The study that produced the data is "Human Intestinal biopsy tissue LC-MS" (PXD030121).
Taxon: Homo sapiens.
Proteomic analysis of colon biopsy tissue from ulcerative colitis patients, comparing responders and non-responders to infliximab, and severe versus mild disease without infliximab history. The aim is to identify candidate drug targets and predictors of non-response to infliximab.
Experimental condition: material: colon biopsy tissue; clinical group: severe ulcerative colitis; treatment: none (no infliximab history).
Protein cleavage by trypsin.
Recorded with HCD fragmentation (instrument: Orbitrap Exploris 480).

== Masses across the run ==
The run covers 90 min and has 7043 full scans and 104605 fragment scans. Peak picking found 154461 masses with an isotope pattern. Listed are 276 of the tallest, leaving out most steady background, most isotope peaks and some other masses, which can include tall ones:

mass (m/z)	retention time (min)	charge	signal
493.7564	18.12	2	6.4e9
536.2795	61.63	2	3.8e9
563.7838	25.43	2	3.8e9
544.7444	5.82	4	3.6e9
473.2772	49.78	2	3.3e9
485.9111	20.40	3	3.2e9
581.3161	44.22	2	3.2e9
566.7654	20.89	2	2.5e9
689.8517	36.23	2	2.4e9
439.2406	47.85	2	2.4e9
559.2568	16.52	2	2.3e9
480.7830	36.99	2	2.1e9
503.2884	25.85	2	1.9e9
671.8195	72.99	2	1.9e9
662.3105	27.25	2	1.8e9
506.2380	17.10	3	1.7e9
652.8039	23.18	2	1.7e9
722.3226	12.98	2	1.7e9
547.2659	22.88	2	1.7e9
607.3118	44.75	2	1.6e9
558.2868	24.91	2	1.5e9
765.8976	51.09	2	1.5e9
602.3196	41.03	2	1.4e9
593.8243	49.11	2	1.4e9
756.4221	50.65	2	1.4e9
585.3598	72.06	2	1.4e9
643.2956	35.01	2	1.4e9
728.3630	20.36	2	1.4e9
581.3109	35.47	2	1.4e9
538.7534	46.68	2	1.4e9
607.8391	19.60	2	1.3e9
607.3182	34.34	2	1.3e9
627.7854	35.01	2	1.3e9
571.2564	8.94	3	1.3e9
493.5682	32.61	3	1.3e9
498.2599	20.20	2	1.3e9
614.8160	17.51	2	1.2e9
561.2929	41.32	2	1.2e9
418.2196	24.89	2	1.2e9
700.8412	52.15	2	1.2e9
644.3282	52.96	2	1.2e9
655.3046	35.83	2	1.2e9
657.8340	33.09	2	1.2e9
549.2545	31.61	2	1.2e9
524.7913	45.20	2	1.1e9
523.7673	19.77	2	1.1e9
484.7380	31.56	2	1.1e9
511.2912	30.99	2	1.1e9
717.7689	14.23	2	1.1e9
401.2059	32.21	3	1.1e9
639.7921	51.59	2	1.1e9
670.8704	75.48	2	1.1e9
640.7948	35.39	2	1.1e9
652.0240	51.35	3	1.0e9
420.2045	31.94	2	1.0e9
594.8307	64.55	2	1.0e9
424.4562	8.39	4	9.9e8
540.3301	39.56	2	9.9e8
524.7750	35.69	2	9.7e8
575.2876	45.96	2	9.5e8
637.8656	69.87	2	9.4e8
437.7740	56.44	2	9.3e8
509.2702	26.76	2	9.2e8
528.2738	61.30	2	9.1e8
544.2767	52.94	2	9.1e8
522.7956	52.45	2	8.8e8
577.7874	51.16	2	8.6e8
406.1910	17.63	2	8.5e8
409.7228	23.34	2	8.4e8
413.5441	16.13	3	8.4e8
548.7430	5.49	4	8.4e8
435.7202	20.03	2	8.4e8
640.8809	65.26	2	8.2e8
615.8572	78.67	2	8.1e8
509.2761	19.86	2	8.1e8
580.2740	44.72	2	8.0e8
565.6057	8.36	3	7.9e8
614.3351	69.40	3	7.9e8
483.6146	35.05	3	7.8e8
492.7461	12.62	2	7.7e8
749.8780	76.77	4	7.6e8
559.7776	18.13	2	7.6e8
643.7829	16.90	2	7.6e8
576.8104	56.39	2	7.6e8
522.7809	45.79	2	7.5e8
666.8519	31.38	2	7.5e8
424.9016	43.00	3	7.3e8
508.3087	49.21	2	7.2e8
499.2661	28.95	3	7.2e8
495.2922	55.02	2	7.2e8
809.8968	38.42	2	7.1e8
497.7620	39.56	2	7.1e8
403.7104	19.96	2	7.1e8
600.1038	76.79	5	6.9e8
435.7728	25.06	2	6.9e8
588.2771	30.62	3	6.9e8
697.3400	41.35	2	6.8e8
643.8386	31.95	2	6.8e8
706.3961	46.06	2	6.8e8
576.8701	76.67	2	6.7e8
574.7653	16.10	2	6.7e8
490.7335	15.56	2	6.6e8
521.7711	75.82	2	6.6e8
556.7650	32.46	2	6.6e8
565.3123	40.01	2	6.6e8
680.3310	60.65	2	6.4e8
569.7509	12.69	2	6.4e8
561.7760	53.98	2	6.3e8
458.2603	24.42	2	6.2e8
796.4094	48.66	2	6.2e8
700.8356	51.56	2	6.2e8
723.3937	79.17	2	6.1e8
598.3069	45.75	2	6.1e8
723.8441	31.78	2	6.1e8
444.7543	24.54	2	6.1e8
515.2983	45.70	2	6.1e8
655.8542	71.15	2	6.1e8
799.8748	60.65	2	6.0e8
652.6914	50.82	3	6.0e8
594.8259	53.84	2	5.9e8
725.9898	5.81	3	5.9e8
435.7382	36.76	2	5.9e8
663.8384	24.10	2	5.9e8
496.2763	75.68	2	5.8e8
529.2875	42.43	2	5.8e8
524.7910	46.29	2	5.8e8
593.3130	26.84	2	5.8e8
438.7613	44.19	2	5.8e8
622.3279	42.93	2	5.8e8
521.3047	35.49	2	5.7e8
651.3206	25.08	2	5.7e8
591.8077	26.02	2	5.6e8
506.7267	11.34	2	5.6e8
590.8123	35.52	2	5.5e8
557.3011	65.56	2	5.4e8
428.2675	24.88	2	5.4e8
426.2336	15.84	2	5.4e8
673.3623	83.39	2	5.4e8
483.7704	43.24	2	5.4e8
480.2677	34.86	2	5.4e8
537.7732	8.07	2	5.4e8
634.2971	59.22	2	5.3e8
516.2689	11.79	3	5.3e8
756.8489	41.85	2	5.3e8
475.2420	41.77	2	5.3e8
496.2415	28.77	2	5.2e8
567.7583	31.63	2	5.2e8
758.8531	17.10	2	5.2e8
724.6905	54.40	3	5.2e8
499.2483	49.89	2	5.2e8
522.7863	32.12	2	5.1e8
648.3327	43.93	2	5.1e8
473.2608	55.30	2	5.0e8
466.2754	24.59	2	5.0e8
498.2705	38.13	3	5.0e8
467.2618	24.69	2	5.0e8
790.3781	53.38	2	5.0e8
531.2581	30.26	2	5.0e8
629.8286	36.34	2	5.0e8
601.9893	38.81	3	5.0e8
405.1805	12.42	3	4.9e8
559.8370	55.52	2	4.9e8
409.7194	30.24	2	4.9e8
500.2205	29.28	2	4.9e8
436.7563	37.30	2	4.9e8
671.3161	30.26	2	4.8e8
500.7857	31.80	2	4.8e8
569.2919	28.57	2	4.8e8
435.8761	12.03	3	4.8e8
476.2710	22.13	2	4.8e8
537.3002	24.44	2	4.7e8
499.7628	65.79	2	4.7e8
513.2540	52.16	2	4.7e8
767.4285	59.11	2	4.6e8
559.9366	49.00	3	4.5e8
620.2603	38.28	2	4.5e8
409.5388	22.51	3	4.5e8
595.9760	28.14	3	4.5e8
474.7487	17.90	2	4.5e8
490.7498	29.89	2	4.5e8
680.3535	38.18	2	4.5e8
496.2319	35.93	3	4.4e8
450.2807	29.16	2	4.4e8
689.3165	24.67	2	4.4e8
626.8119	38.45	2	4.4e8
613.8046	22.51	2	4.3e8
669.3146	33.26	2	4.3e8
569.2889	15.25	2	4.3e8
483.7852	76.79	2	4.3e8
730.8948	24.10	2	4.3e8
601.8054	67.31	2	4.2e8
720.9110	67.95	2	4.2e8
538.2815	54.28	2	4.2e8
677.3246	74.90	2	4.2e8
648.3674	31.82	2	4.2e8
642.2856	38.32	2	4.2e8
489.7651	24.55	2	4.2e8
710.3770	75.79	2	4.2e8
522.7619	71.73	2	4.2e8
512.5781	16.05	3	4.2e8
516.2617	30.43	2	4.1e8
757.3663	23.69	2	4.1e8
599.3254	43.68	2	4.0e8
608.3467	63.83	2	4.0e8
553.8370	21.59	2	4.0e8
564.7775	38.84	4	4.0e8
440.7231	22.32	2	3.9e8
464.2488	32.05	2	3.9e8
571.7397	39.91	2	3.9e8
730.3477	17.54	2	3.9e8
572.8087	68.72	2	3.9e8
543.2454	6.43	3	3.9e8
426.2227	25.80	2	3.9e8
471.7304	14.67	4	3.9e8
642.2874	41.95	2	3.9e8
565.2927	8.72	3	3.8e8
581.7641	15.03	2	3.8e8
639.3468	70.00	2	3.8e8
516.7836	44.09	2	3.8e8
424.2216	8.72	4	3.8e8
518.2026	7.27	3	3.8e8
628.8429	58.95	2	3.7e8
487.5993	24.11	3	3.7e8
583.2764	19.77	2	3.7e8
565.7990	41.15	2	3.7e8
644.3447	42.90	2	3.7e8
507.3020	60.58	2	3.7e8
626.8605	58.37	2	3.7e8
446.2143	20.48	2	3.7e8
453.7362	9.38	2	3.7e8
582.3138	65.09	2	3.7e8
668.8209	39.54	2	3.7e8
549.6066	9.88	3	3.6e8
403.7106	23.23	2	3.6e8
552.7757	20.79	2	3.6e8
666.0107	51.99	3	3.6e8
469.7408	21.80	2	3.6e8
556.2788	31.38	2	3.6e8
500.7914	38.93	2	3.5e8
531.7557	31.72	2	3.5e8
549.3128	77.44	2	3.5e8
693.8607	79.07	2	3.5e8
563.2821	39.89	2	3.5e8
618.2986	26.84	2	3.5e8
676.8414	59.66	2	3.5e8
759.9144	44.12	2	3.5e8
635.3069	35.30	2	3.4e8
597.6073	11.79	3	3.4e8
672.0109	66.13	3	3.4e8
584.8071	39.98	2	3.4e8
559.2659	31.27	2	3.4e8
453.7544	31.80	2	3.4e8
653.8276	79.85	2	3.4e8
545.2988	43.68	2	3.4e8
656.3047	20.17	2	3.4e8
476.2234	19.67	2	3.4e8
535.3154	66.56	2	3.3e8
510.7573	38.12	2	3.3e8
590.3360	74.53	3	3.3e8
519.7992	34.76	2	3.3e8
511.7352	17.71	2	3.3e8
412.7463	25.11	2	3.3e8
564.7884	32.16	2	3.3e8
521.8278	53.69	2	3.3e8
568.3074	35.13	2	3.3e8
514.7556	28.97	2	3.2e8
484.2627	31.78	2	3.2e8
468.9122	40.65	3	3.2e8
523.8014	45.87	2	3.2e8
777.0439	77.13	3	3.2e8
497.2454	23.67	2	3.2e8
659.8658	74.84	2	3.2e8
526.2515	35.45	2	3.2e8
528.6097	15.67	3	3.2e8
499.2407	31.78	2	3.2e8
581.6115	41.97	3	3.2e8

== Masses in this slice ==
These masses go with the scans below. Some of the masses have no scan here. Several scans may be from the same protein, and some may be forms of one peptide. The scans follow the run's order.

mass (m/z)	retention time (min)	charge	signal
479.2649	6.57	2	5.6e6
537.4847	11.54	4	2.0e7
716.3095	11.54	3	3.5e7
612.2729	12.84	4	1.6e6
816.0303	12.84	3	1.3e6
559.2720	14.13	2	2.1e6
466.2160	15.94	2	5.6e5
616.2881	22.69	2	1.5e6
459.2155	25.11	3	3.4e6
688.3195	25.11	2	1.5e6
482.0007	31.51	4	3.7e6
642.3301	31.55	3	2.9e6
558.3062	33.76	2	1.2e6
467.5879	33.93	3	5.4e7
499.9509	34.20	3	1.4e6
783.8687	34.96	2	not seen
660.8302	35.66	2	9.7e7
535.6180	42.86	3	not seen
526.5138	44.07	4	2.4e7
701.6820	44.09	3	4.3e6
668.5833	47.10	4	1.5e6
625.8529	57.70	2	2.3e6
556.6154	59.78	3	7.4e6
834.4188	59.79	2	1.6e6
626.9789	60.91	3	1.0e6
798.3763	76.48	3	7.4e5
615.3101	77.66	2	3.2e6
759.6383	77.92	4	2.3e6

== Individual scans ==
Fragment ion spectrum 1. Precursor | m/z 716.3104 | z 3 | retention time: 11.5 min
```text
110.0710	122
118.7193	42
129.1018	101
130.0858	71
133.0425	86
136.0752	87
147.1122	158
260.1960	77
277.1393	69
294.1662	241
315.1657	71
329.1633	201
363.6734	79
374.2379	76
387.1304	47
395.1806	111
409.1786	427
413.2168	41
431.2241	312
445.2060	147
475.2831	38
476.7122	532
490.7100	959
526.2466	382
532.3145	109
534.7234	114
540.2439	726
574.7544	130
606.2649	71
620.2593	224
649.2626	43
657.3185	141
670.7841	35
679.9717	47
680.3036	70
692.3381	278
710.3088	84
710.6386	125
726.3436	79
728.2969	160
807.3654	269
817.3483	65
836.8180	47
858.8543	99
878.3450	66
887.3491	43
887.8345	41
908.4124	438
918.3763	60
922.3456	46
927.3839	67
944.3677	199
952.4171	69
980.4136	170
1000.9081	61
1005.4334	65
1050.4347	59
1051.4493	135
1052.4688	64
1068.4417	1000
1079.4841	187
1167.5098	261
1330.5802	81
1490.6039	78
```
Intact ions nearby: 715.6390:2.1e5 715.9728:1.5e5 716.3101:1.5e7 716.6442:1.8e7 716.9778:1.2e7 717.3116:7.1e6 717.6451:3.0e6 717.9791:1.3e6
Possible peptides:
* HRHPEC[Carbamidomethyl]YVC[Carbamidomethyl]TDC[Carbamidomethyl]GTNLK | confident
Fragment assignments:
110.0710  imm. H
129.1018  y1-H2O
130.0858  y1-NH3
133.0425  imm. C(cam)
136.0752  imm. Y
147.1122  y1
260.1960  y2
277.1393  b2-NH3
294.1662  b2
329.1633  b5^2+
374.2379  y3
387.1304  int PEC[Carbamidomethyl]
395.1806  y7-H2O^2+
409.1786  b6^2+
413.2168  b3-H2O
431.2241  b3
475.2831  y4
490.7100  b7^2+
534.7234  y9^2+
540.2439  b8^2+
620.2593  b9^2+
649.2626  int PEC[Carbamidomethyl]YV
657.3185  b5
670.7841  b10^2+
692.3381  y6
710.3088  precursor-H2O^3+
710.6386  precursor-NH3^3+
728.2969  b11^2+
807.3654  y7
817.3483  b6
836.8180  b13^2+
858.8543  y14^2+
878.3450  b14-H2O^2+
887.3491  b14^2+
908.4124  y8
918.3763  y15-H2O^2+
927.3839  y15^2+
944.3677  b15^2+
952.4171  a7
980.4136  b7
1000.9081  b16^2+
1005.4334  y16^2+
1050.4347  y9-H2O
1068.4417  y9
1079.4841  b8
1167.5098  y10
1330.5802  y11
1490.6039  y12

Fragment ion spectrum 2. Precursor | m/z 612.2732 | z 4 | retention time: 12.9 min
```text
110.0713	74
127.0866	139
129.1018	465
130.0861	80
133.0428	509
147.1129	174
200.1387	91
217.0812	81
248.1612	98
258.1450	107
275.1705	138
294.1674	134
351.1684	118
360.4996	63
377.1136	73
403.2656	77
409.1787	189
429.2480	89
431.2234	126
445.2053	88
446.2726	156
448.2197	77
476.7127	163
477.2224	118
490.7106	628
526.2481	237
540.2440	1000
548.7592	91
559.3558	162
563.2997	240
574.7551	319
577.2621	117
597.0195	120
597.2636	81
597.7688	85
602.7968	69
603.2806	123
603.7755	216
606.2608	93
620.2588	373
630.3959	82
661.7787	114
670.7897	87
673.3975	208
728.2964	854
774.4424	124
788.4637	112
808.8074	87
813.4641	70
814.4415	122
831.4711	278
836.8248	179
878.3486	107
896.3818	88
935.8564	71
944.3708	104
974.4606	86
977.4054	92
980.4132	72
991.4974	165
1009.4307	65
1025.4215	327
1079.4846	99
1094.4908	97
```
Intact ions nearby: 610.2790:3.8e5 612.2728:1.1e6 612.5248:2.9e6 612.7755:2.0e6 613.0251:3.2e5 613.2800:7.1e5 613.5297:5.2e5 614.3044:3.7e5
Compared with scan 1, the neutral mass is about 299.15 Da heavier. Shared peaks include that scan's b8, b8^2+, b9^2+, b10^2+, b11^2+, b13^2+, b15^2+ and y1. Moved by the same mass: that scan's y2 to 559.3558 (y4 here), y3 to 673.3975 (y5 here), y4 to 774.4424 (y6 here), y6 to 991.4974 (y8 here).
Possible peptides:
* HRHPEC[Carbamidomethyl]YVC[Carbamidomethyl]TDC[Carbamidomethyl]GTNLK[Carbamyl]QK | fairly confident
Fragment assignments:
110.0713  imm. H
129.1018  y1-H2O
130.0861  y1-NH3
133.0428  imm. C(cam)
147.1129  y1
217.0812  int TD
258.1450  y2-NH3
275.1705  y2
294.1674  b2
360.4996  b8^3+
377.1136  int C[Carbamidomethyl]TD
409.1787  b6^2+
429.2480  y3-NH3
431.2234  b3
446.2726  y3
490.7106  b7^2+
540.2440  b8^2+
559.3558  y4
597.2636  y14^3+
620.2588  b9^2+
661.7787  b10-H2O^2+
670.7897  b10^2+
673.3975  y5
728.2964  b11^2+
774.4424  y6
813.4641  y7-H2O
814.4415  y7-NH3
831.4711  y7
836.8248  b13^2+
878.3486  b14-H2O^2+
935.8564  b15-NH3^2+
944.3708  b15^2+
974.4606  y8-NH3
980.4132  b7
991.4974  y8
1079.4846  b8

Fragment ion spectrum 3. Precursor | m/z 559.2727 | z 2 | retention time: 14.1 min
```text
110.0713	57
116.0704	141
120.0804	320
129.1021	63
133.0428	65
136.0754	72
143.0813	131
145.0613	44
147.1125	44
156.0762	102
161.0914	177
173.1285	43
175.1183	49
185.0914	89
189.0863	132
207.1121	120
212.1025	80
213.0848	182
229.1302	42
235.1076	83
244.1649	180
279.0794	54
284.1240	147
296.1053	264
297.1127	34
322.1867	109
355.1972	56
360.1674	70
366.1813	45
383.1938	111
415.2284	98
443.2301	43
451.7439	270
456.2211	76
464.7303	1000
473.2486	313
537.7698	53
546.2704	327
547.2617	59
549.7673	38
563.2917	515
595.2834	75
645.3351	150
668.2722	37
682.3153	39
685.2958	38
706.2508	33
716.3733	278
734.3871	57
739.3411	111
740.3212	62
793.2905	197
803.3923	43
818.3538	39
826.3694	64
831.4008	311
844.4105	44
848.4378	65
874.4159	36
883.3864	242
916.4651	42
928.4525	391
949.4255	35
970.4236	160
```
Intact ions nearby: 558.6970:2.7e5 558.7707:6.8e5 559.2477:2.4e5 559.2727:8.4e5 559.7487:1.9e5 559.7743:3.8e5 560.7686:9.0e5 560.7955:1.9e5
Possible peptides:
* GDPNK[Carbamyl]PSGFR | fairly confident
Fragment assignments:
120.0804  imm. F
145.0613  a2
175.1183  y1
185.0914  int PS
212.1025  int PN
213.0848  int DP
322.1867  y2
464.7303  y8-NH3^2+
473.2486  y8^2+
546.2704  y5-NH3
563.2917  y5
716.3733  y6-H2O
734.3871  y6
739.3411  b7
831.4008  y7-NH3
848.4378  y7
928.4525  y8-NH3

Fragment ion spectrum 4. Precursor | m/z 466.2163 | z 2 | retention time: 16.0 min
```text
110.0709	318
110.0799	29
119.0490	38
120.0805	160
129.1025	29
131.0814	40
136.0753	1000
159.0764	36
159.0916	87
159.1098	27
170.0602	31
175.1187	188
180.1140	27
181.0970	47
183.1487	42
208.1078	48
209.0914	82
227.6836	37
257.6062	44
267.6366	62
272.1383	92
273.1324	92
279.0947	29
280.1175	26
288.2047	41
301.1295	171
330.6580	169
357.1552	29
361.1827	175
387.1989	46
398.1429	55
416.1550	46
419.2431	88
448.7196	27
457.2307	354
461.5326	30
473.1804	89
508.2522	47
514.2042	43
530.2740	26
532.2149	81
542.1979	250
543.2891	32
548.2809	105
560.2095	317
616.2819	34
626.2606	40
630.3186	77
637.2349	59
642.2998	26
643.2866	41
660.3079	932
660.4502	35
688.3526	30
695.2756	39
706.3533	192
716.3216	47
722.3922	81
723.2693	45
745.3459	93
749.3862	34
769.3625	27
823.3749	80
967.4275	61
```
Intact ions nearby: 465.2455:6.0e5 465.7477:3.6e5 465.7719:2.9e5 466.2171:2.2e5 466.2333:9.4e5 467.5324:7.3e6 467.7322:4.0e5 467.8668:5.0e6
Possible peptides:
* WDSGVPDR | fairly confident
Fragment assignments:
159.0916  imm. W
175.1187  y1
272.1383  y2-H2O
387.1989  y3
543.2891  y5
630.3186  y6
745.3459  y7

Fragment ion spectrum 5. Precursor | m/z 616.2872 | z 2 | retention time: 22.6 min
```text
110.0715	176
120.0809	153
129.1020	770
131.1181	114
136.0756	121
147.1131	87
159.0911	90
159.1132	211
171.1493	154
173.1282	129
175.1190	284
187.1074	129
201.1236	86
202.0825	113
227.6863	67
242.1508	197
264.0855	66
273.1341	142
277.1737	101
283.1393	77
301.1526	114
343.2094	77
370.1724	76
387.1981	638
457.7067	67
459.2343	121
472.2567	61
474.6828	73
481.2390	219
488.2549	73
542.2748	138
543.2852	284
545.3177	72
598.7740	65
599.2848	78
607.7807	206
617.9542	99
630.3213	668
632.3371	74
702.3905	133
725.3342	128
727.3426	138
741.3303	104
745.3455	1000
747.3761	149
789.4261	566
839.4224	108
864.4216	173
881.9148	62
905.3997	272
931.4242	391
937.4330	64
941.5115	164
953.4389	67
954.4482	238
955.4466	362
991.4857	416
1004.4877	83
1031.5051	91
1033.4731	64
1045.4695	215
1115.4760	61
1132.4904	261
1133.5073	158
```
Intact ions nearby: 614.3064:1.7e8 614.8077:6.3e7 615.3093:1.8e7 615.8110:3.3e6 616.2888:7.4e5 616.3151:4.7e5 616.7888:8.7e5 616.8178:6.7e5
Against scan 4, this peptide measures about 300.14 Da heavier. The peaks in common include scan 4's y1, y3, y5, y6 and y7.
Possible peptides:
* VSNWDSGVPDR | confident
Fragment assignments:
159.0911  imm. W
159.1132  a2
175.1190  y1
187.1074  b2
202.0825  int SN
283.1393  b3-H2O
301.1526  b3
370.1724  y3-NH3
387.1981  y3
457.7067  y8-NH3^2+
543.2852  y5
607.7807  precursor-NH3^2+
630.3213  y6
727.3426  y7-H2O
745.3455  y7
931.4242  y8
1045.4695  y9
1115.4760  y10-NH3
1132.4904  y10

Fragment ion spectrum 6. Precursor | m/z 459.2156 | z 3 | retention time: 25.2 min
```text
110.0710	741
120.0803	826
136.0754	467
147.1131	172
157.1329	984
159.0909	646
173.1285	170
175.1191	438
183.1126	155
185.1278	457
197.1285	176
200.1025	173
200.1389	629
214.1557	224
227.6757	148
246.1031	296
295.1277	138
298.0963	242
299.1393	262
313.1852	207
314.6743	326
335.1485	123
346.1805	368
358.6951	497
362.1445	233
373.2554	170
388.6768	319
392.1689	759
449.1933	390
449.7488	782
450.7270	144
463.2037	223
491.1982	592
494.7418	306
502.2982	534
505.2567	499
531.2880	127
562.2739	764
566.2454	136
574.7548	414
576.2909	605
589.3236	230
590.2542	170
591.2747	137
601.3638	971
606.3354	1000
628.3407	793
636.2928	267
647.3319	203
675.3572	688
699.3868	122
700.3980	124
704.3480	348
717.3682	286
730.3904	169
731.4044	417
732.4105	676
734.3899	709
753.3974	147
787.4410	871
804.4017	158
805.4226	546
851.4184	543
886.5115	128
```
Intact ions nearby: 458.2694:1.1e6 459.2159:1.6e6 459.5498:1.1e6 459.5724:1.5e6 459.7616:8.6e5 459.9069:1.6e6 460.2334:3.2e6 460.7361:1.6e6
Possible peptides:
* NLC[Carbamidomethyl]HFQALGC[Carbamidomethyl]R | confident
Fragment assignments:
110.0710  imm. H
120.0803  imm. F
175.1191  y1
200.1389  a2
313.1852  int QAL
335.1485  y2
392.1689  y3
494.7418  y8^2+
505.2567  y4
566.2454  y9-NH3^2+
574.7548  y9^2+
576.2909  y5
704.3480  y6
851.4184  y7
Another precursor seems to contribute: HSEHVWVEVVR [z=3] - y3 373.2554, b4 491.1982, y4 502.2982, y5 601.3638, y6 787.4410, y7 886.5115

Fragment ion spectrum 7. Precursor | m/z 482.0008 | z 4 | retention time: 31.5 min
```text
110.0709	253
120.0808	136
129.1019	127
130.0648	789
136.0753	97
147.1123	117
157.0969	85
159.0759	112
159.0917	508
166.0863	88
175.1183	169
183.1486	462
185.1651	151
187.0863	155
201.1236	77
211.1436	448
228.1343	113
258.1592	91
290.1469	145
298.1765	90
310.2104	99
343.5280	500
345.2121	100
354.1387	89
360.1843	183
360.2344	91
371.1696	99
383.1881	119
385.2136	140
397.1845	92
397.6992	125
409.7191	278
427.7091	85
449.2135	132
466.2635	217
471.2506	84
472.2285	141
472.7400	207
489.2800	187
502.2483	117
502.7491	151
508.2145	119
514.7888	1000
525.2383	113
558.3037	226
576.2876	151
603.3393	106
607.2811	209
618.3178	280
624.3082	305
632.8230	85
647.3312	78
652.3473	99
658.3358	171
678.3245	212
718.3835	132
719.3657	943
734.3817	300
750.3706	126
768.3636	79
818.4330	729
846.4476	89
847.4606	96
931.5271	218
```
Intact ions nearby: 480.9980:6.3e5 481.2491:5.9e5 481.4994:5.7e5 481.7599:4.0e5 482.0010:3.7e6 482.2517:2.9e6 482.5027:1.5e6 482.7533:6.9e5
Possible peptides:
* SEHK[Carbamyl]VWSPLVTEEGKR | fairly confident
Fragment assignments:
110.0709  imm. H
159.0917  imm. W
175.1183  y1
183.1486  int PL-CO
201.1236  int VT
211.1436  int PL
298.1765  int SPL
310.2104  int PLV
343.5280  y9^3+
354.1387  b3
360.1843  y6^2+
360.2344  y3
371.1696  int WSP
397.1845  b6-NH3^2+
409.7191  y7^2+
449.2135  b7^2+
466.2635  y8^2+
489.2800  y4
508.2145  b4-NH3
514.7888  y9^2+
525.2383  b4
558.3037  y10^2+
607.2811  b5-NH3
618.3178  y5
624.3082  b5
719.3657  y6
818.4330  y7
846.4476  y14-NH3^2+

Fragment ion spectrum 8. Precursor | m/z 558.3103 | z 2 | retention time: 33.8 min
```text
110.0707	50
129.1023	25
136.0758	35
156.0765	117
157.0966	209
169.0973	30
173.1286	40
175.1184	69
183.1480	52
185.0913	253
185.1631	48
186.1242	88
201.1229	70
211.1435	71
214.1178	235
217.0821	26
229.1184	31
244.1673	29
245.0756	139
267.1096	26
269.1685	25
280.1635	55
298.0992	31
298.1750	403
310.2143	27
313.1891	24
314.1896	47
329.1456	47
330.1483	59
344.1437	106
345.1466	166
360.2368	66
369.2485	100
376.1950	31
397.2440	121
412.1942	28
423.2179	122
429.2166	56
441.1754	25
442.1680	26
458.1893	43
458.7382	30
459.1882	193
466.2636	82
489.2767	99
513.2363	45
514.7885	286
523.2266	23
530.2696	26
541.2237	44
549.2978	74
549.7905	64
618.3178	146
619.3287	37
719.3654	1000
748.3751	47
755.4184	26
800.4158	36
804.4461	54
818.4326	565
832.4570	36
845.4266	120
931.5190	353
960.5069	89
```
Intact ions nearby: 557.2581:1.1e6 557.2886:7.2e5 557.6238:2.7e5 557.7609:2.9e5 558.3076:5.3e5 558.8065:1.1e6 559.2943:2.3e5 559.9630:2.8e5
Relative to scan 7, this peptide measures about 809.37 Da lighter. Shared peaks include scan 7's y1, y3, y4, y5, y6, y7, y8^2+ and y9^2+.
Possible peptides:
* SPLVTEEGKR | fairly confident
Fragment assignments:
157.0966  a2
173.1286  int VT-CO
175.1184  y1
183.1480  int PL-CO
185.0913  b2
186.1242  int GK
201.1229  int VT
211.1435  int PL
280.1635  b3-H2O
298.1750  b3
310.2143  int PLV
360.2368  y3
369.2485  a4
397.2440  b4
466.2636  y8^2+
489.2767  y4
514.7885  y9^2+
549.2978  precursor-H2O^2+
549.7905  precursor-NH3^2+
618.3178  y5
719.3654  y6
800.4158  y7-H2O
818.4326  y7
931.5190  y8

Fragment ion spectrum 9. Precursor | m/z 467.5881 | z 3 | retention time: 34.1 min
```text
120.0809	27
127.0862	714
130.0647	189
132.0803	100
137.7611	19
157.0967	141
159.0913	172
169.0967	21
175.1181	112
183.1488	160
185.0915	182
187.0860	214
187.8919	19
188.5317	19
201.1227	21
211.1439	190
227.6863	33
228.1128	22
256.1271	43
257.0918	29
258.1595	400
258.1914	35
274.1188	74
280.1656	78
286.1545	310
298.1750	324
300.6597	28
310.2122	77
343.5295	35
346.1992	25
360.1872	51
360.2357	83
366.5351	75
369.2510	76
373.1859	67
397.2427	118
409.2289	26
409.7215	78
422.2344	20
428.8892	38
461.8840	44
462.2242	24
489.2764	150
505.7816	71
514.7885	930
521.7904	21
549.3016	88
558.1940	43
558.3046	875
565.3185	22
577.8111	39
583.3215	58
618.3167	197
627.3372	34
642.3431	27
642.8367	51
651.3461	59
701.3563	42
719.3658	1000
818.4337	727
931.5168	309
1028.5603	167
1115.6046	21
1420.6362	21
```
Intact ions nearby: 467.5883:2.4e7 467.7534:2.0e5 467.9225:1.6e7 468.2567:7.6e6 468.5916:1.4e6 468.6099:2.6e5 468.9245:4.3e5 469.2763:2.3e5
Compared with scan 8, the neutral mass is about 285.14 Da heavier. Recurring here: that scan's y1, y3, y4, y5, y6, y7, y8 and y9^2+. Moved by the same mass: that scan's b3 to 583.3215 (b5 here).
Possible peptides:
* VWSPLVTEEGKR | confident
Fragment assignments:
157.0967  int SP-CO
159.0913  imm. W
175.1181  y1
183.1488  int PL-CO
185.0915  int SP
201.1227  int VT
211.1439  int PL
258.1595  a2
274.1188  int WS
280.1656  int SPL-H2O
286.1545  b2
298.1750  int SPL
300.6597  y5-H2O^2+
310.2122  int PLV
343.5295  y9^3+
360.1872  y6^2+
360.2357  y3
373.1859  b3
397.2427  int SPLV
409.7215  y7^2+
489.2764  y4
505.7816  y9-H2O^2+
514.7885  y9^2+
549.3016  y10-H2O^2+
558.3046  y10^2+
583.3215  b5
618.3167  y5
642.3431  y11-H2O^2+
642.8367  y11-NH3^2+
651.3461  y11^2+
701.3563  y6-H2O
719.3658  y6
818.4337  y7
931.5168  y8
1028.5603  y9
1115.6046  y10

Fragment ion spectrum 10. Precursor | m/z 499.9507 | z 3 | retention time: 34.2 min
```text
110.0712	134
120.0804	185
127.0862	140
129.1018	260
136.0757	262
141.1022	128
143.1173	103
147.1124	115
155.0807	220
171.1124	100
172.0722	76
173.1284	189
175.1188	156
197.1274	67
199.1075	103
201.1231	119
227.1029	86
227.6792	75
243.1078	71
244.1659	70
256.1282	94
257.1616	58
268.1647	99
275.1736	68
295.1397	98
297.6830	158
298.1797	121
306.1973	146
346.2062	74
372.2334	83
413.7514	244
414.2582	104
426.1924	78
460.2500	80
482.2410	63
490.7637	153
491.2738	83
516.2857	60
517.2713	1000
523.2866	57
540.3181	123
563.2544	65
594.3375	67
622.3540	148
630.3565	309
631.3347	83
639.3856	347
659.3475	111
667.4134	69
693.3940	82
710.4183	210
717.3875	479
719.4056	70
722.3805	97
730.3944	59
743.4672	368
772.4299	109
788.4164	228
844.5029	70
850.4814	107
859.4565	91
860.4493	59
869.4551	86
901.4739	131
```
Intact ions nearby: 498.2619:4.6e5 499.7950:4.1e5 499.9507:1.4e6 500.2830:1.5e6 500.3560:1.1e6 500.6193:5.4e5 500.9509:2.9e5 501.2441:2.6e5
Possible peptides:
* APVTK[Carbamyl]VAASIGNAQK | leaning
* [Carbamyl]-APVTKVAASIGNAQK | doubtful
Same sequence; the site is what is uncertain.
Fragment assignments (first sequence):
129.1018  y1-H2O
141.1022  a2
143.1173  int VA-CO
147.1124  y1
171.1124  int VA
172.0722  int GN
173.1284  int VT-CO
197.1274  int PV
201.1231  int VT
243.1078  int GNA
257.1616  y2-H2O
268.1647  b3
275.1736  y2
346.2062  y3
460.2500  y4
517.2713  y5
523.2866  b5-NH3
540.3181  b5
622.3540  b6-NH3
630.3565  y6
639.3856  b6
693.3940  b7-NH3
710.4183  b7
717.3875  y7
788.4164  y8
850.4814  b9-H2O
859.4565  y9

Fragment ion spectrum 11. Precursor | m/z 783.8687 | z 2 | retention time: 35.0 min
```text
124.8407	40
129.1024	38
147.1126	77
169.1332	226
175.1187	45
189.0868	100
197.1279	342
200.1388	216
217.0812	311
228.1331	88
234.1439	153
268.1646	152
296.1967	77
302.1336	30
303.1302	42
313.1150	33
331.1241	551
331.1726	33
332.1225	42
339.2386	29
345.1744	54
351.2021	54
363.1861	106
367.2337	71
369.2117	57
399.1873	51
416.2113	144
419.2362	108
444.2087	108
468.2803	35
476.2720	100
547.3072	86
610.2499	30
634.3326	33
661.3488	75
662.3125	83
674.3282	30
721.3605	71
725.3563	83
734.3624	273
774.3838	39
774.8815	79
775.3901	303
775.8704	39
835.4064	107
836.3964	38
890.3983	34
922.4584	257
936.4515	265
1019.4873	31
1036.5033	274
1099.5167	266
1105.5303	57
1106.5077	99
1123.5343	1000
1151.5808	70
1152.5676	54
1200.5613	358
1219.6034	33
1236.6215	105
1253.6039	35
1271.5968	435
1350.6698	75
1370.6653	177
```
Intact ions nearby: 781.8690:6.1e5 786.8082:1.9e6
Possible peptides:
* SENISNFNNALESK | confident
Fragment assignments:
129.1024  y1-H2O
147.1126  y1
189.0868  a2
200.1388  int NI-CO
217.0812  b2
228.1331  int NI
234.1439  y2
303.1302  a3
313.1150  b3-H2O
331.1241  b3
345.1744  y3-H2O
363.1861  y3
416.2113  a4
444.2087  b4
476.2720  y4
547.3072  y5
661.3488  y6
775.3901  y7
922.4584  y8
1036.5033  y9
1105.5303  y10-H2O
1106.5077  y10-NH3
1123.5343  y10
1219.6034  y11-NH3
1236.6215  y11
1350.6698  y12

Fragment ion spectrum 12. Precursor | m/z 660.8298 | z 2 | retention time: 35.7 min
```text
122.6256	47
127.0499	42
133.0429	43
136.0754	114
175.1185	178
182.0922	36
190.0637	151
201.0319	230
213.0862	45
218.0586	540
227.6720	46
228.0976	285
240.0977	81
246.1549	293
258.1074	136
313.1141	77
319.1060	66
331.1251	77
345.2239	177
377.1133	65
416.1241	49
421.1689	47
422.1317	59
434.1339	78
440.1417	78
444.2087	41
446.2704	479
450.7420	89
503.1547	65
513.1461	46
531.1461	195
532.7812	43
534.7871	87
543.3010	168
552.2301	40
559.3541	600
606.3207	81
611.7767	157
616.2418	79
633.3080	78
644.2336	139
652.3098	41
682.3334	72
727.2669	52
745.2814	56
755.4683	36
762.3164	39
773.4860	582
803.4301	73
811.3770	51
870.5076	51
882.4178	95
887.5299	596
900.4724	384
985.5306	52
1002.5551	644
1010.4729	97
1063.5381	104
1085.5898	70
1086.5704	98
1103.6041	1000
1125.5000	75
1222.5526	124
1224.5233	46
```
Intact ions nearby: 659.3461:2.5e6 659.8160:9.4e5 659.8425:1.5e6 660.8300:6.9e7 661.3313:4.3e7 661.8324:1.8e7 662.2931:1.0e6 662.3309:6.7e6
Possible peptides:
* GC[Carbamidomethyl]TDNLTLTVAR | confident
Fragment assignments:
133.0429  imm. C(cam)
175.1185  y1
190.0637  a2
218.0586  b2
246.1549  y2
313.1141  int TDN-H2O
319.1060  b3
331.1251  int TDN
345.2239  y3
377.1133  int C[Carbamidomethyl]TD
416.1241  b4-H2O
434.1339  b4
444.2087  int TDNL
446.2704  y4
531.1461  b5-NH3
543.3010  y10-H2O^2+
559.3541  y5
644.2336  b6-NH3
745.2814  b7-NH3
755.4683  y7-H2O
773.4860  y7
870.5076  y8-NH3
887.5299  y8
985.5306  y9-NH3
1002.5551  y9
1085.5898  y10-H2O
1086.5704  y10-NH3
1103.6041  y10

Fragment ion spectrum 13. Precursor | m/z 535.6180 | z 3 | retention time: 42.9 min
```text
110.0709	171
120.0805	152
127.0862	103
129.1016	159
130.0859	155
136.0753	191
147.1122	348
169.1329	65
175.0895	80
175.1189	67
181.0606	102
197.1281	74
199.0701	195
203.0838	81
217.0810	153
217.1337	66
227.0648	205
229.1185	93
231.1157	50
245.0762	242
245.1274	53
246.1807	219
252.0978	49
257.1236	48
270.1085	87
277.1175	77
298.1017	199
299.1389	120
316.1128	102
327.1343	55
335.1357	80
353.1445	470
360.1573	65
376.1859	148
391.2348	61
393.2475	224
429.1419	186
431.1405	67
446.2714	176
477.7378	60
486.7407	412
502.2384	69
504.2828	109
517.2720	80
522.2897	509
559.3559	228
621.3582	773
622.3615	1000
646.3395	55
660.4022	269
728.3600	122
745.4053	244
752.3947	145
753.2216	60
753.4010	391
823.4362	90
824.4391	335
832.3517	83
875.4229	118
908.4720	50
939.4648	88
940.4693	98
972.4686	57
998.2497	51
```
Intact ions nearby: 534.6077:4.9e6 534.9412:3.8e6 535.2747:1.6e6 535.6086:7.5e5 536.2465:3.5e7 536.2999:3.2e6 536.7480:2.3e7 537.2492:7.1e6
Possible peptides:
* IK[Carbamyl]GC[Carbamidomethyl]TDNLTLTVAR | doubtful
* [Carbamyl]-IKGC[Carbamidomethyl]TDNLTLTVAR | doubtful
Same sequence; the site is what is uncertain.
Fragment assignments (first sequence):
175.1189  y1
446.2714  y4
502.2384  b4
559.3559  y5
660.4022  y6
832.3517  b7

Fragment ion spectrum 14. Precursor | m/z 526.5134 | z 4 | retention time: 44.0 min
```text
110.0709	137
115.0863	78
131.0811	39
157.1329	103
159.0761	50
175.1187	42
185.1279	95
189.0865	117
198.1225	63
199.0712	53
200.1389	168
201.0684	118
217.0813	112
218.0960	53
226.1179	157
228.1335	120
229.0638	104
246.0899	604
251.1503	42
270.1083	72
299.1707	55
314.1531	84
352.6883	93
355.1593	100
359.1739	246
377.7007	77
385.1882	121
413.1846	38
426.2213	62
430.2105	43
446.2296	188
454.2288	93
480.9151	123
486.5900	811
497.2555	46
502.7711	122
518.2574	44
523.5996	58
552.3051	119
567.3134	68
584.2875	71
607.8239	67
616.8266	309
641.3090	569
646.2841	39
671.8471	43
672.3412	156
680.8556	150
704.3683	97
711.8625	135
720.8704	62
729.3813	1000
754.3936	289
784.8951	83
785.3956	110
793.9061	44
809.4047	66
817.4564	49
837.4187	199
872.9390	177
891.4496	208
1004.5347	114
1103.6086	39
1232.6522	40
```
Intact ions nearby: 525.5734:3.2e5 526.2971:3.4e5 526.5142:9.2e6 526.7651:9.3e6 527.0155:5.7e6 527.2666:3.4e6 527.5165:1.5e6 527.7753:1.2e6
Possible peptides:
* MNLASEPQEVLHIGSAHNR | confident
Fragment assignments:
110.0709  imm. H
131.0811  int AS-CO
157.1329  int LA-CO
159.0761  int AS
175.1187  y1
185.1279  int LA
189.0865  int SE-CO
198.1225  int PQ-CO
199.0712  int SE-H2O
200.1389  int NL-CO
217.0813  int SE
218.0960  a2
226.1179  int PQ
228.1335  int NL
229.0638  b2-NH3
246.0899  b2
251.1503  int LH
299.1707  int NLA
355.1593  int EPQ
359.1739  b3
377.7007  y7^2+
413.1846  b4-NH3
426.2213  y3
430.2105  b4
446.2296  y8^2+
454.2288  int PQEV
486.5900  y13^3+
497.2555  y4
502.7711  y9^2+
552.3051  y10^2+
567.3134  int PQEVL
584.2875  y5
607.8239  y11-H2O^2+
616.8266  y11^2+
641.3090  y6
646.2841  b6
671.8471  y12-H2O^2+
672.3412  y12-NH3^2+
680.8556  y12^2+
704.3683  int PQEVLH
720.8704  y13-NH3^2+
729.3813  y13^2+
754.3936  y7
784.8951  y14-H2O^2+
785.3956  y14-NH3^2+
793.9061  y14^2+
837.4187  y15^2+
872.9390  y16^2+
891.4496  y8
1004.5347  y9
1103.6086  y10
1232.6522  y11

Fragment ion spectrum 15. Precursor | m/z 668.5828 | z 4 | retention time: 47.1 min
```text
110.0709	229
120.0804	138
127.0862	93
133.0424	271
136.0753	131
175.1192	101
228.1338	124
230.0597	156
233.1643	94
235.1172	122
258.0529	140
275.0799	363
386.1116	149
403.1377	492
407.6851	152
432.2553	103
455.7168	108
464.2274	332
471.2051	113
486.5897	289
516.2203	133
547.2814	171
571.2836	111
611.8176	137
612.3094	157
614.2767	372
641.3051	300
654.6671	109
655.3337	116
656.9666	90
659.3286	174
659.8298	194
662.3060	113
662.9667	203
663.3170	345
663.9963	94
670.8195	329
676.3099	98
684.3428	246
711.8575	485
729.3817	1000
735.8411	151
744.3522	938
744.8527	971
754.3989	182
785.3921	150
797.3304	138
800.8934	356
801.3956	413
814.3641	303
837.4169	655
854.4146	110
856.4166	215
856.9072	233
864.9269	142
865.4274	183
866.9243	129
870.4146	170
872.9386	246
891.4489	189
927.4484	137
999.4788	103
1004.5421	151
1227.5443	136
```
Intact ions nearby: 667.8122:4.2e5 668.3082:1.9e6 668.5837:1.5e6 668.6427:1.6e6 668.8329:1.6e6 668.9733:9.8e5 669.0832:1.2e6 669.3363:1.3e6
Possible peptides:
* HPYK[Carbamyl]MNLASEPQEVLHIGSAHNR | tentative
Fragment assignments:
110.0709  imm. H
136.0753  imm. Y
175.1192  y1
235.1172  b2
407.6851  b6^2+
455.7168  b7-NH3^2+
464.2274  b7^2+
486.5897  y13^3+
641.3051  y6
729.3817  y13^2+
754.3989  y7
785.3921  y14-NH3^2+
797.3304  b6-NH3
814.3641  b6
837.4169  y15^2+
872.9386  y16^2+
891.4489  y8
927.4484  b7
1004.5421  y9

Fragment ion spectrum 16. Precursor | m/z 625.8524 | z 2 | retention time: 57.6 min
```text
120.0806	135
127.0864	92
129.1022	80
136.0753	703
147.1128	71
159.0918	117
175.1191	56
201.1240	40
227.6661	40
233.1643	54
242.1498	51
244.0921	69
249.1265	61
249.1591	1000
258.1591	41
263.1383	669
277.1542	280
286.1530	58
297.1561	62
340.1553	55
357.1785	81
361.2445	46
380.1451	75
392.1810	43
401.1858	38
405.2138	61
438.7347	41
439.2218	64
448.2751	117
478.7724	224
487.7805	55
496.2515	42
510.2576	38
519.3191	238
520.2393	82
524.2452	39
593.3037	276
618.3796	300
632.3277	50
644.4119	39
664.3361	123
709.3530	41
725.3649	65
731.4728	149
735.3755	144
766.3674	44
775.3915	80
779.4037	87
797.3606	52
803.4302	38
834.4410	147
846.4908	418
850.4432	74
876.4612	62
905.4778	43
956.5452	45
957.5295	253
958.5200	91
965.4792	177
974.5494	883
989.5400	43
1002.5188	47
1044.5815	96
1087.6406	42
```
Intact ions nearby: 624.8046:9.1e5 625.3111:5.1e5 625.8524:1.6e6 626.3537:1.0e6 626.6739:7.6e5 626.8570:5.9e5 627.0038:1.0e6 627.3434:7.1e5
Possible peptides:
* YIQDIVASTLK | confident
Fragment assignments:
129.1022  y1-H2O
136.0753  imm. Y
147.1128  y1
242.1498  int IQ
244.0921  int QD
249.1591  a2
277.1542  b2
357.1785  int IQD
361.2445  y3
405.2138  b3
448.2751  y4
478.7724  y9-H2O^2+
487.7805  y9^2+
519.3191  y5
520.2393  b4
618.3796  y6
731.4728  y7
803.4302  b7
846.4908  y8
956.5452  y9-H2O
957.5295  y9-NH3
974.5494  y9
1087.6406  y10

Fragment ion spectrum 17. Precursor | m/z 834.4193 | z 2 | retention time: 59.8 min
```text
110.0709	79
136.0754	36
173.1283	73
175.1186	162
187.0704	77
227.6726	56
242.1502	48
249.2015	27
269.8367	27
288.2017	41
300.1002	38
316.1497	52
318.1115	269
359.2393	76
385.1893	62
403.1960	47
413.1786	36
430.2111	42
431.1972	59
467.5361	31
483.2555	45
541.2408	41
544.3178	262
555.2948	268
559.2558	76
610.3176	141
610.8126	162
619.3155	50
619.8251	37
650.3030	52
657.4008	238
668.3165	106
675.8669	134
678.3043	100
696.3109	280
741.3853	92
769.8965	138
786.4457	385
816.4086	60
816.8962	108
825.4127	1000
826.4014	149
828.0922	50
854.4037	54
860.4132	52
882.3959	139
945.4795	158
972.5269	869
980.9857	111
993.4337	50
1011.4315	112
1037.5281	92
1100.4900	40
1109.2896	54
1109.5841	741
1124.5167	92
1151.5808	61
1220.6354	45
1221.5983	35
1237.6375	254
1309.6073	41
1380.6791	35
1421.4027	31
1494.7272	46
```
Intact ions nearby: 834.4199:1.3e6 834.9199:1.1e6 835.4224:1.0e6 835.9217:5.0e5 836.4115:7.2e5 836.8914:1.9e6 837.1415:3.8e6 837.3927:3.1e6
Possible peptides:
* EGMLQHWELGQALR | confident
Fragment assignments:
110.0709  imm. H
175.1186  y1
187.0704  b2
242.1502  int LQ
288.2017  y2
300.1002  b3-H2O
318.1115  b3
359.2393  y3
430.2111  int GMLQ
431.1972  b4
541.2408  b5-H2O
544.3178  y5
555.2948  y9^2+
559.2558  b5
610.3176  y10-H2O^2+
610.8126  y10-NH3^2+
657.4008  y6
668.3165  a6
675.8669  y11^2+
678.3043  b6-H2O
696.3109  b6
741.3853  y12^2+
769.8965  y13^2+
786.4457  y7
825.4127  precursor-H2O^2+
882.3959  b7
972.5269  y8
1011.4315  b8
1109.5841  y9
1124.5167  b9
1237.6375  y10
1309.6073  b11

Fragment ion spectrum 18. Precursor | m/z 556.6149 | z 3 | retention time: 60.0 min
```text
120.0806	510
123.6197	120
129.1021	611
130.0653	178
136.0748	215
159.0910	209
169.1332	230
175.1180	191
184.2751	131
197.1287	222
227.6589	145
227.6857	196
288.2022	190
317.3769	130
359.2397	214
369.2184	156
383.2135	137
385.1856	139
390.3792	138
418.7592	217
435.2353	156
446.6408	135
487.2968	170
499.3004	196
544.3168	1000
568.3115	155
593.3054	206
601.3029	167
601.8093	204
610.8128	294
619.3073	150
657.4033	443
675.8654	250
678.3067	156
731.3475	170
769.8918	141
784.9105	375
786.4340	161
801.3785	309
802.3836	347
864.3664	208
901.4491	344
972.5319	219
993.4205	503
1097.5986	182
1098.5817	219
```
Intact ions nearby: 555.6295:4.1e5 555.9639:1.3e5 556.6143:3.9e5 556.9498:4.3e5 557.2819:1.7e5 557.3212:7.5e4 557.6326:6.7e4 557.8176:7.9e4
Same neutral mass as scan 17, in a different charge state and at about the same time. Recurring here: that scan's y2, y3, y5, y6, y7, y8, y11^2+ and y13^2+.
Possible peptides:
* EGMLQHWELGQALR | confident
Fragment assignments:
159.0910  imm. W
175.1180  y1
288.2022  y2
359.2397  y3
487.2968  y4
544.3168  y5
610.8128  y10-NH3^2+
657.4033  y6
675.8654  y11^2+
678.3067  b6-H2O
769.8918  y13^2+
786.4340  y7
972.5319  y8
993.4205  b8-H2O

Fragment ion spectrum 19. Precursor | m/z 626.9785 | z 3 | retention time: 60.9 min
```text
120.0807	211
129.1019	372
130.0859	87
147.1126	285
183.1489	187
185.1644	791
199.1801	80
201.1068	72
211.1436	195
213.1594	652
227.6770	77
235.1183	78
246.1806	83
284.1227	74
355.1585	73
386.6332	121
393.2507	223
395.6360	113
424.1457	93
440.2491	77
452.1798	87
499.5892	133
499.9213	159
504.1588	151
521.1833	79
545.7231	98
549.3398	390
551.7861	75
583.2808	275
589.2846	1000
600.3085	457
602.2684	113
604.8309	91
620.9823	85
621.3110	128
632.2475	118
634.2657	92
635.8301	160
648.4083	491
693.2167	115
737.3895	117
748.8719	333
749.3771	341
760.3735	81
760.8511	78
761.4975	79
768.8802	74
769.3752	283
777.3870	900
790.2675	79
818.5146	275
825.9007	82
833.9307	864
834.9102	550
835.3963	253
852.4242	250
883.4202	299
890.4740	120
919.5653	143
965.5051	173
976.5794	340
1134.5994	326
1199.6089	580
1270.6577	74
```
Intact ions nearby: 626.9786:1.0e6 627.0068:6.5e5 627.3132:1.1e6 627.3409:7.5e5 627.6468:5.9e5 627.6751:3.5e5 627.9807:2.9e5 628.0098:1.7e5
Possible peptides:
* LPM[Oxidation]C[Carbamidomethyl]D[Dehydrated]KC[Carbamidomethyl]GTGIVGVFVK | fairly confident
Fragment assignments:
120.0807  imm. F
129.1019  y1-H2O
130.0859  y1-NH3
147.1126  y1
183.1489  a2
211.1436  b2
246.1806  y2
393.2507  y3
452.1798  b7^2+
549.3398  y5
589.2846  y16^3+
620.9823  precursor-H2O^3+
621.3110  precursor-NH3^3+
648.4083  y6
761.4975  y7
790.2675  int PM[Oxidation]C[Carbamidomethyl]D[Dehydrated]KC[Carbamidomethyl]
818.5146  y8
825.9007  y15-H2O^2+
834.9102  y15^2+
883.4202  y16^2+
919.5653  y9
976.5794  y10

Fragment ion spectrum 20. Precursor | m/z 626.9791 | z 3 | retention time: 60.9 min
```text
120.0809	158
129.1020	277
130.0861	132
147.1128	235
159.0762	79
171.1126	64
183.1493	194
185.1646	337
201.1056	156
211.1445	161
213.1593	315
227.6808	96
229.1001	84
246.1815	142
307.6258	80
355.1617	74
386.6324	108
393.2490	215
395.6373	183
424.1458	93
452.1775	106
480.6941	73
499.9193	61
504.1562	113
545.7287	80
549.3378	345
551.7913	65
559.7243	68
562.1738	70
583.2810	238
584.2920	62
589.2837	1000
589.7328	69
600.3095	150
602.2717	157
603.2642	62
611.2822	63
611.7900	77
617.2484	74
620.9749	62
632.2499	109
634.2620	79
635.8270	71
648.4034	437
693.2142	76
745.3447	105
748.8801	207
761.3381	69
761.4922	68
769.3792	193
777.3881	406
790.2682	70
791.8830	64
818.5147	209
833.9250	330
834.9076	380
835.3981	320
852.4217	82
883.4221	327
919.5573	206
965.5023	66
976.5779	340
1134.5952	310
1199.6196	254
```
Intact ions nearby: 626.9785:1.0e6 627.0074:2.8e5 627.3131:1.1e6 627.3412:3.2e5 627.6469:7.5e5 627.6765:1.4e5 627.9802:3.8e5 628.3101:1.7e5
Same precursor as scan 19 and at about the same time. The peaks in common include scan 19's y6, y7, y8, y9, y10, y15^2+, y16^2+ and y16^3+.
Possible peptides:
* LPM[Oxidation]C[Carbamidomethyl]D[Dehydrated]KC[Carbamidomethyl]GTGIVGVFVK | fairly confident
Fragment assignments:
120.0809  imm. F
129.1020  y1-H2O
130.0861  y1-NH3
147.1128  y1
183.1493  a2
211.1445  b2
246.1815  y2
393.2490  y3
452.1775  b7^2+
480.6941  b8^2+
549.3378  y5
559.7243  b10^2+
589.2837  y16^3+
620.9749  precursor-H2O^3+
648.4034  y6
761.4922  y7
790.2682  int PM[Oxidation]C[Carbamidomethyl]D[Dehydrated]KC[Carbamidomethyl]
818.5147  y8
834.9076  y15^2+
883.4221  y16^2+
919.5573  y9
976.5779  y10

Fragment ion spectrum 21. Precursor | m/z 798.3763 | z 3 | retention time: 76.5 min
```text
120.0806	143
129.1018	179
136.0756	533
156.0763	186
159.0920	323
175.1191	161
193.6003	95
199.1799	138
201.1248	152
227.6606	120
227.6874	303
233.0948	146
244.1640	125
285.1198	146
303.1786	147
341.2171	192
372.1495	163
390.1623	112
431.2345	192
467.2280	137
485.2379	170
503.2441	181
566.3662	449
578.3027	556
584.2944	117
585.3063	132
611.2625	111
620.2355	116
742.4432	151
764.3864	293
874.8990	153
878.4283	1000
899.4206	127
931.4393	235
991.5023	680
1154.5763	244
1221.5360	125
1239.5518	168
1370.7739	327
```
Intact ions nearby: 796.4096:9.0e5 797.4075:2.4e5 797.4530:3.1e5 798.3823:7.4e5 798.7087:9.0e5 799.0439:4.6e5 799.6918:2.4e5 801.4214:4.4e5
Possible peptides:
* SSQSLVYSDGNTYLNWFQQR | confident
Fragment assignments:
120.0806  imm. F
136.0756  imm. Y
159.0920  imm. W
175.1191  y1
201.1248  int SL
285.1198  b3-H2O
303.1786  y2
372.1495  b4-H2O
390.1623  b4
431.2345  y3
485.2379  b5-H2O
503.2441  b5
578.3027  y4
584.2944  b6-H2O
764.3864  y5
878.4283  y6
991.5023  y7
1154.5763  y8
1221.5360  b12-H2O
1239.5518  b12

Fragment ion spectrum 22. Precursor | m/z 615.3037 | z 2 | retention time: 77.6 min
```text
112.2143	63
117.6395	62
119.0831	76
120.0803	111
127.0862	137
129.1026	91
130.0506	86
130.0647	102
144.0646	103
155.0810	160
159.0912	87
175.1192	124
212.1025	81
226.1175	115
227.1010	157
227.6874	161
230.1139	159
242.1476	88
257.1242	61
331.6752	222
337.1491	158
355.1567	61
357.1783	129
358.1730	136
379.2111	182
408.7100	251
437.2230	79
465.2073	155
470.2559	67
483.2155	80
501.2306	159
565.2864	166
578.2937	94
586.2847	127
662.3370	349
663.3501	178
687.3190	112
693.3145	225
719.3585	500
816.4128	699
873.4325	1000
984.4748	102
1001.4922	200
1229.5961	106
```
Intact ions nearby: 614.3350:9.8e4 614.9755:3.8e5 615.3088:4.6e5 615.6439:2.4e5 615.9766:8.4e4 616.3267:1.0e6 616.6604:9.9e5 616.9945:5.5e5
Possible peptides:
* DLQGPGPWGFR | confident
Fragment assignments:
120.0803  imm. F
127.0862  int GP-CO
155.0810  int GP
159.0912  imm. W
175.1192  y1
212.1025  int GPG
242.1476  int LQ
331.6752  y5^2+
357.1783  b3
379.2111  y3
408.7100  y7^2+
437.2230  y8^2+
565.2864  y4
662.3370  y5
719.3585  y6
816.4128  y7
873.4325  y8
984.4748  y9-NH3
1001.4922  y9
1229.5961  precursor

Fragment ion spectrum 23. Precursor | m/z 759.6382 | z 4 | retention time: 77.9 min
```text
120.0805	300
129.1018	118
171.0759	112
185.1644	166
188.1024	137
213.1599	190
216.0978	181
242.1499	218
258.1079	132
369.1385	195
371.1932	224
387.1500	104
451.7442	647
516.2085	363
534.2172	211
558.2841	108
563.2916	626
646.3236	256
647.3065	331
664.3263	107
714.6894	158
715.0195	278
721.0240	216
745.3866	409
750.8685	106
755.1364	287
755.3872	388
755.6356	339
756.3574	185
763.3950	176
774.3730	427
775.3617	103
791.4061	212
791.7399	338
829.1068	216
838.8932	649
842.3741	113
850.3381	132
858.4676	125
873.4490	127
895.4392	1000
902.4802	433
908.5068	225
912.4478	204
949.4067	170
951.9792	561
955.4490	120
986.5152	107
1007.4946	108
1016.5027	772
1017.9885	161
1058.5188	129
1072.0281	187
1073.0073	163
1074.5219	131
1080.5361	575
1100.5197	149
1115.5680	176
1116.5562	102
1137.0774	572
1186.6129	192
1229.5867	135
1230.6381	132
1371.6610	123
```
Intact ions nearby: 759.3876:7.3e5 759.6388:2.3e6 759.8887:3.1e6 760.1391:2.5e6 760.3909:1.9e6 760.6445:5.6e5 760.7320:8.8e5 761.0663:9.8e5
Possible peptides:
* QSTSFLVLQEILESEEKGDPNKPSGFR | confident
Fragment assignments:
120.0805  imm. F
185.1644  int LV-CO
188.1024  a2
213.1599  int LV
216.0978  b2
242.1499  int LQ
258.1079  int QE
371.1932  int LQE
387.1500  b4-NH3
451.7442  y8^2+
534.2172  b5-NH3
563.2916  y5
646.3236  b6-H2O
647.3065  b6-NH3
664.3263  b6
745.3866  b7-H2O
755.1364  precursor-H2O^4+
755.3872  precursor-NH3^4+
755.6356  precursor-NH3^4+ M+1
763.3950  b7
774.3730  y14^2+
791.4061  y21^3+
791.7399  y21^3+ M+1
829.1068  y22^3+
838.8932  y15^2+
858.4676  b8-H2O
895.4392  y16^2+
902.4802  y8
951.9792  y17^2+
986.5152  b9-H2O
1007.4946  y18-H2O^2+
1016.5027  y18^2+
1058.5188  b19-H2O^2+
1072.0281  y19-NH3^2+
1074.5219  y10
1080.5361  y19^2+
1115.5680  b10-H2O
1116.5562  b10-NH3
1137.0774  y20^2+
1186.6129  y21^2+

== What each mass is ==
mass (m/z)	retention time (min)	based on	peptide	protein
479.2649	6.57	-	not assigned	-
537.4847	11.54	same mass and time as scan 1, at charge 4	HRHPEC[Carbamidomethyl]YVC[Carbamidomethyl]TDC[Carbamidomethyl]GTNLK	PDLIM1
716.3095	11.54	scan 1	HRHPEC[Carbamidomethyl]YVC[Carbamidomethyl]TDC[Carbamidomethyl]GTNLK	PDLIM1
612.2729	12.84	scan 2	HRHPEC[Carbamidomethyl]YVC[Carbamidomethyl]TDC[Carbamidomethyl]GTNLK[Carbamyl]QK	PDLIM1
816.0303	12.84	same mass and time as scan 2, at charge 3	HRHPEC[Carbamidomethyl]YVC[Carbamidomethyl]TDC[Carbamidomethyl]GTNLK[Carbamyl]QK	PDLIM1
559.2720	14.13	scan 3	GDPNK[Carbamyl]PSGFR	PDLIM1
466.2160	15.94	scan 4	WDSGVPDR	IGKV2D-30
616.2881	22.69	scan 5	VSNWDSGVPDR	IGKV2D-30
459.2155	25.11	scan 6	NLC[Carbamidomethyl]HFQALGC[Carbamidomethyl]R	PYCR3
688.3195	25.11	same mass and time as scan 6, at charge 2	NLC[Carbamidomethyl]HFQALGC[Carbamidomethyl]R	PYCR3
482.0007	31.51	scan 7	SEHK[Carbamyl]VWSPLVTEEGKR	PDLIM1
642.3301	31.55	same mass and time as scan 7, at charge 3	SEHK[Carbamyl]VWSPLVTEEGKR	PDLIM1
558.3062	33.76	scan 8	SPLVTEEGKR	PDLIM1
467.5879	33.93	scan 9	VWSPLVTEEGKR	PDLIM1
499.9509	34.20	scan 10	APVTK[Carbamyl]VAASIGNAQK (site uncertain)	PDLIM1
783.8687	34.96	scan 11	SENISNFNNALESK	PDLIM1
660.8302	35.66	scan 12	GC[Carbamidomethyl]TDNLTLTVAR	PDLIM1
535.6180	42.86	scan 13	IK[Carbamyl]GC[Carbamidomethyl]TDNLTLTVAR (only a guess)	PDLIM1, if the peptide is right
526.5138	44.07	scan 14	MNLASEPQEVLHIGSAHNR	PDLIM1
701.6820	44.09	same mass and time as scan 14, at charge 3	MNLASEPQEVLHIGSAHNR	PDLIM1
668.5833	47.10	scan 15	HPYK[Carbamyl]MNLASEPQEVLHIGSAHNR (only a guess)	PDLIM1, if the peptide is right
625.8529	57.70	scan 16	YIQDIVASTLK	AOX1
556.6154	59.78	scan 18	EGMLQHWELGQALR	ACP2
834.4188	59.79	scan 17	EGMLQHWELGQALR	ACP2
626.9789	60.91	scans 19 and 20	LPM[Oxidation]C[Carbamidomethyl]D[Dehydrated]KC[Carbamidomethyl]GTGIVGVFVK	PDLIM1
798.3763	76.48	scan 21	SSQSLVYSDGNTYLNWFQQR	IGKV2D-30 (or a close relative)
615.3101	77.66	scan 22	DLQGPGPWGFR	PDLIM1
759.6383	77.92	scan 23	QSTSFLVLQEILESEEKGDPNKPSGFR	PDLIM1

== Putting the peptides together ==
- Scans 1, 2, 3, 7, 8, 9, 10, 11, 12, 14, 19, 20, 22 and 23: 13 peptides of PDZ and LIM domain protein 1 (PDLIM1, O00151). These scans cover residues 7-17, 72-99, 104-122, 153-166, 212-238, 242-273 and 278-296 of its 329 residues. Scans 13 and 15 may belong here too.
- Scans 4, 5 and 21: 3 peptides of Immunoglobulin kappa variable 2D-30 (IGKV2D-30, A0A075B6S6). These scans cover residues 45-64 and 76-86 of its 120 residues. 1 of the peptides could also come from a close relative.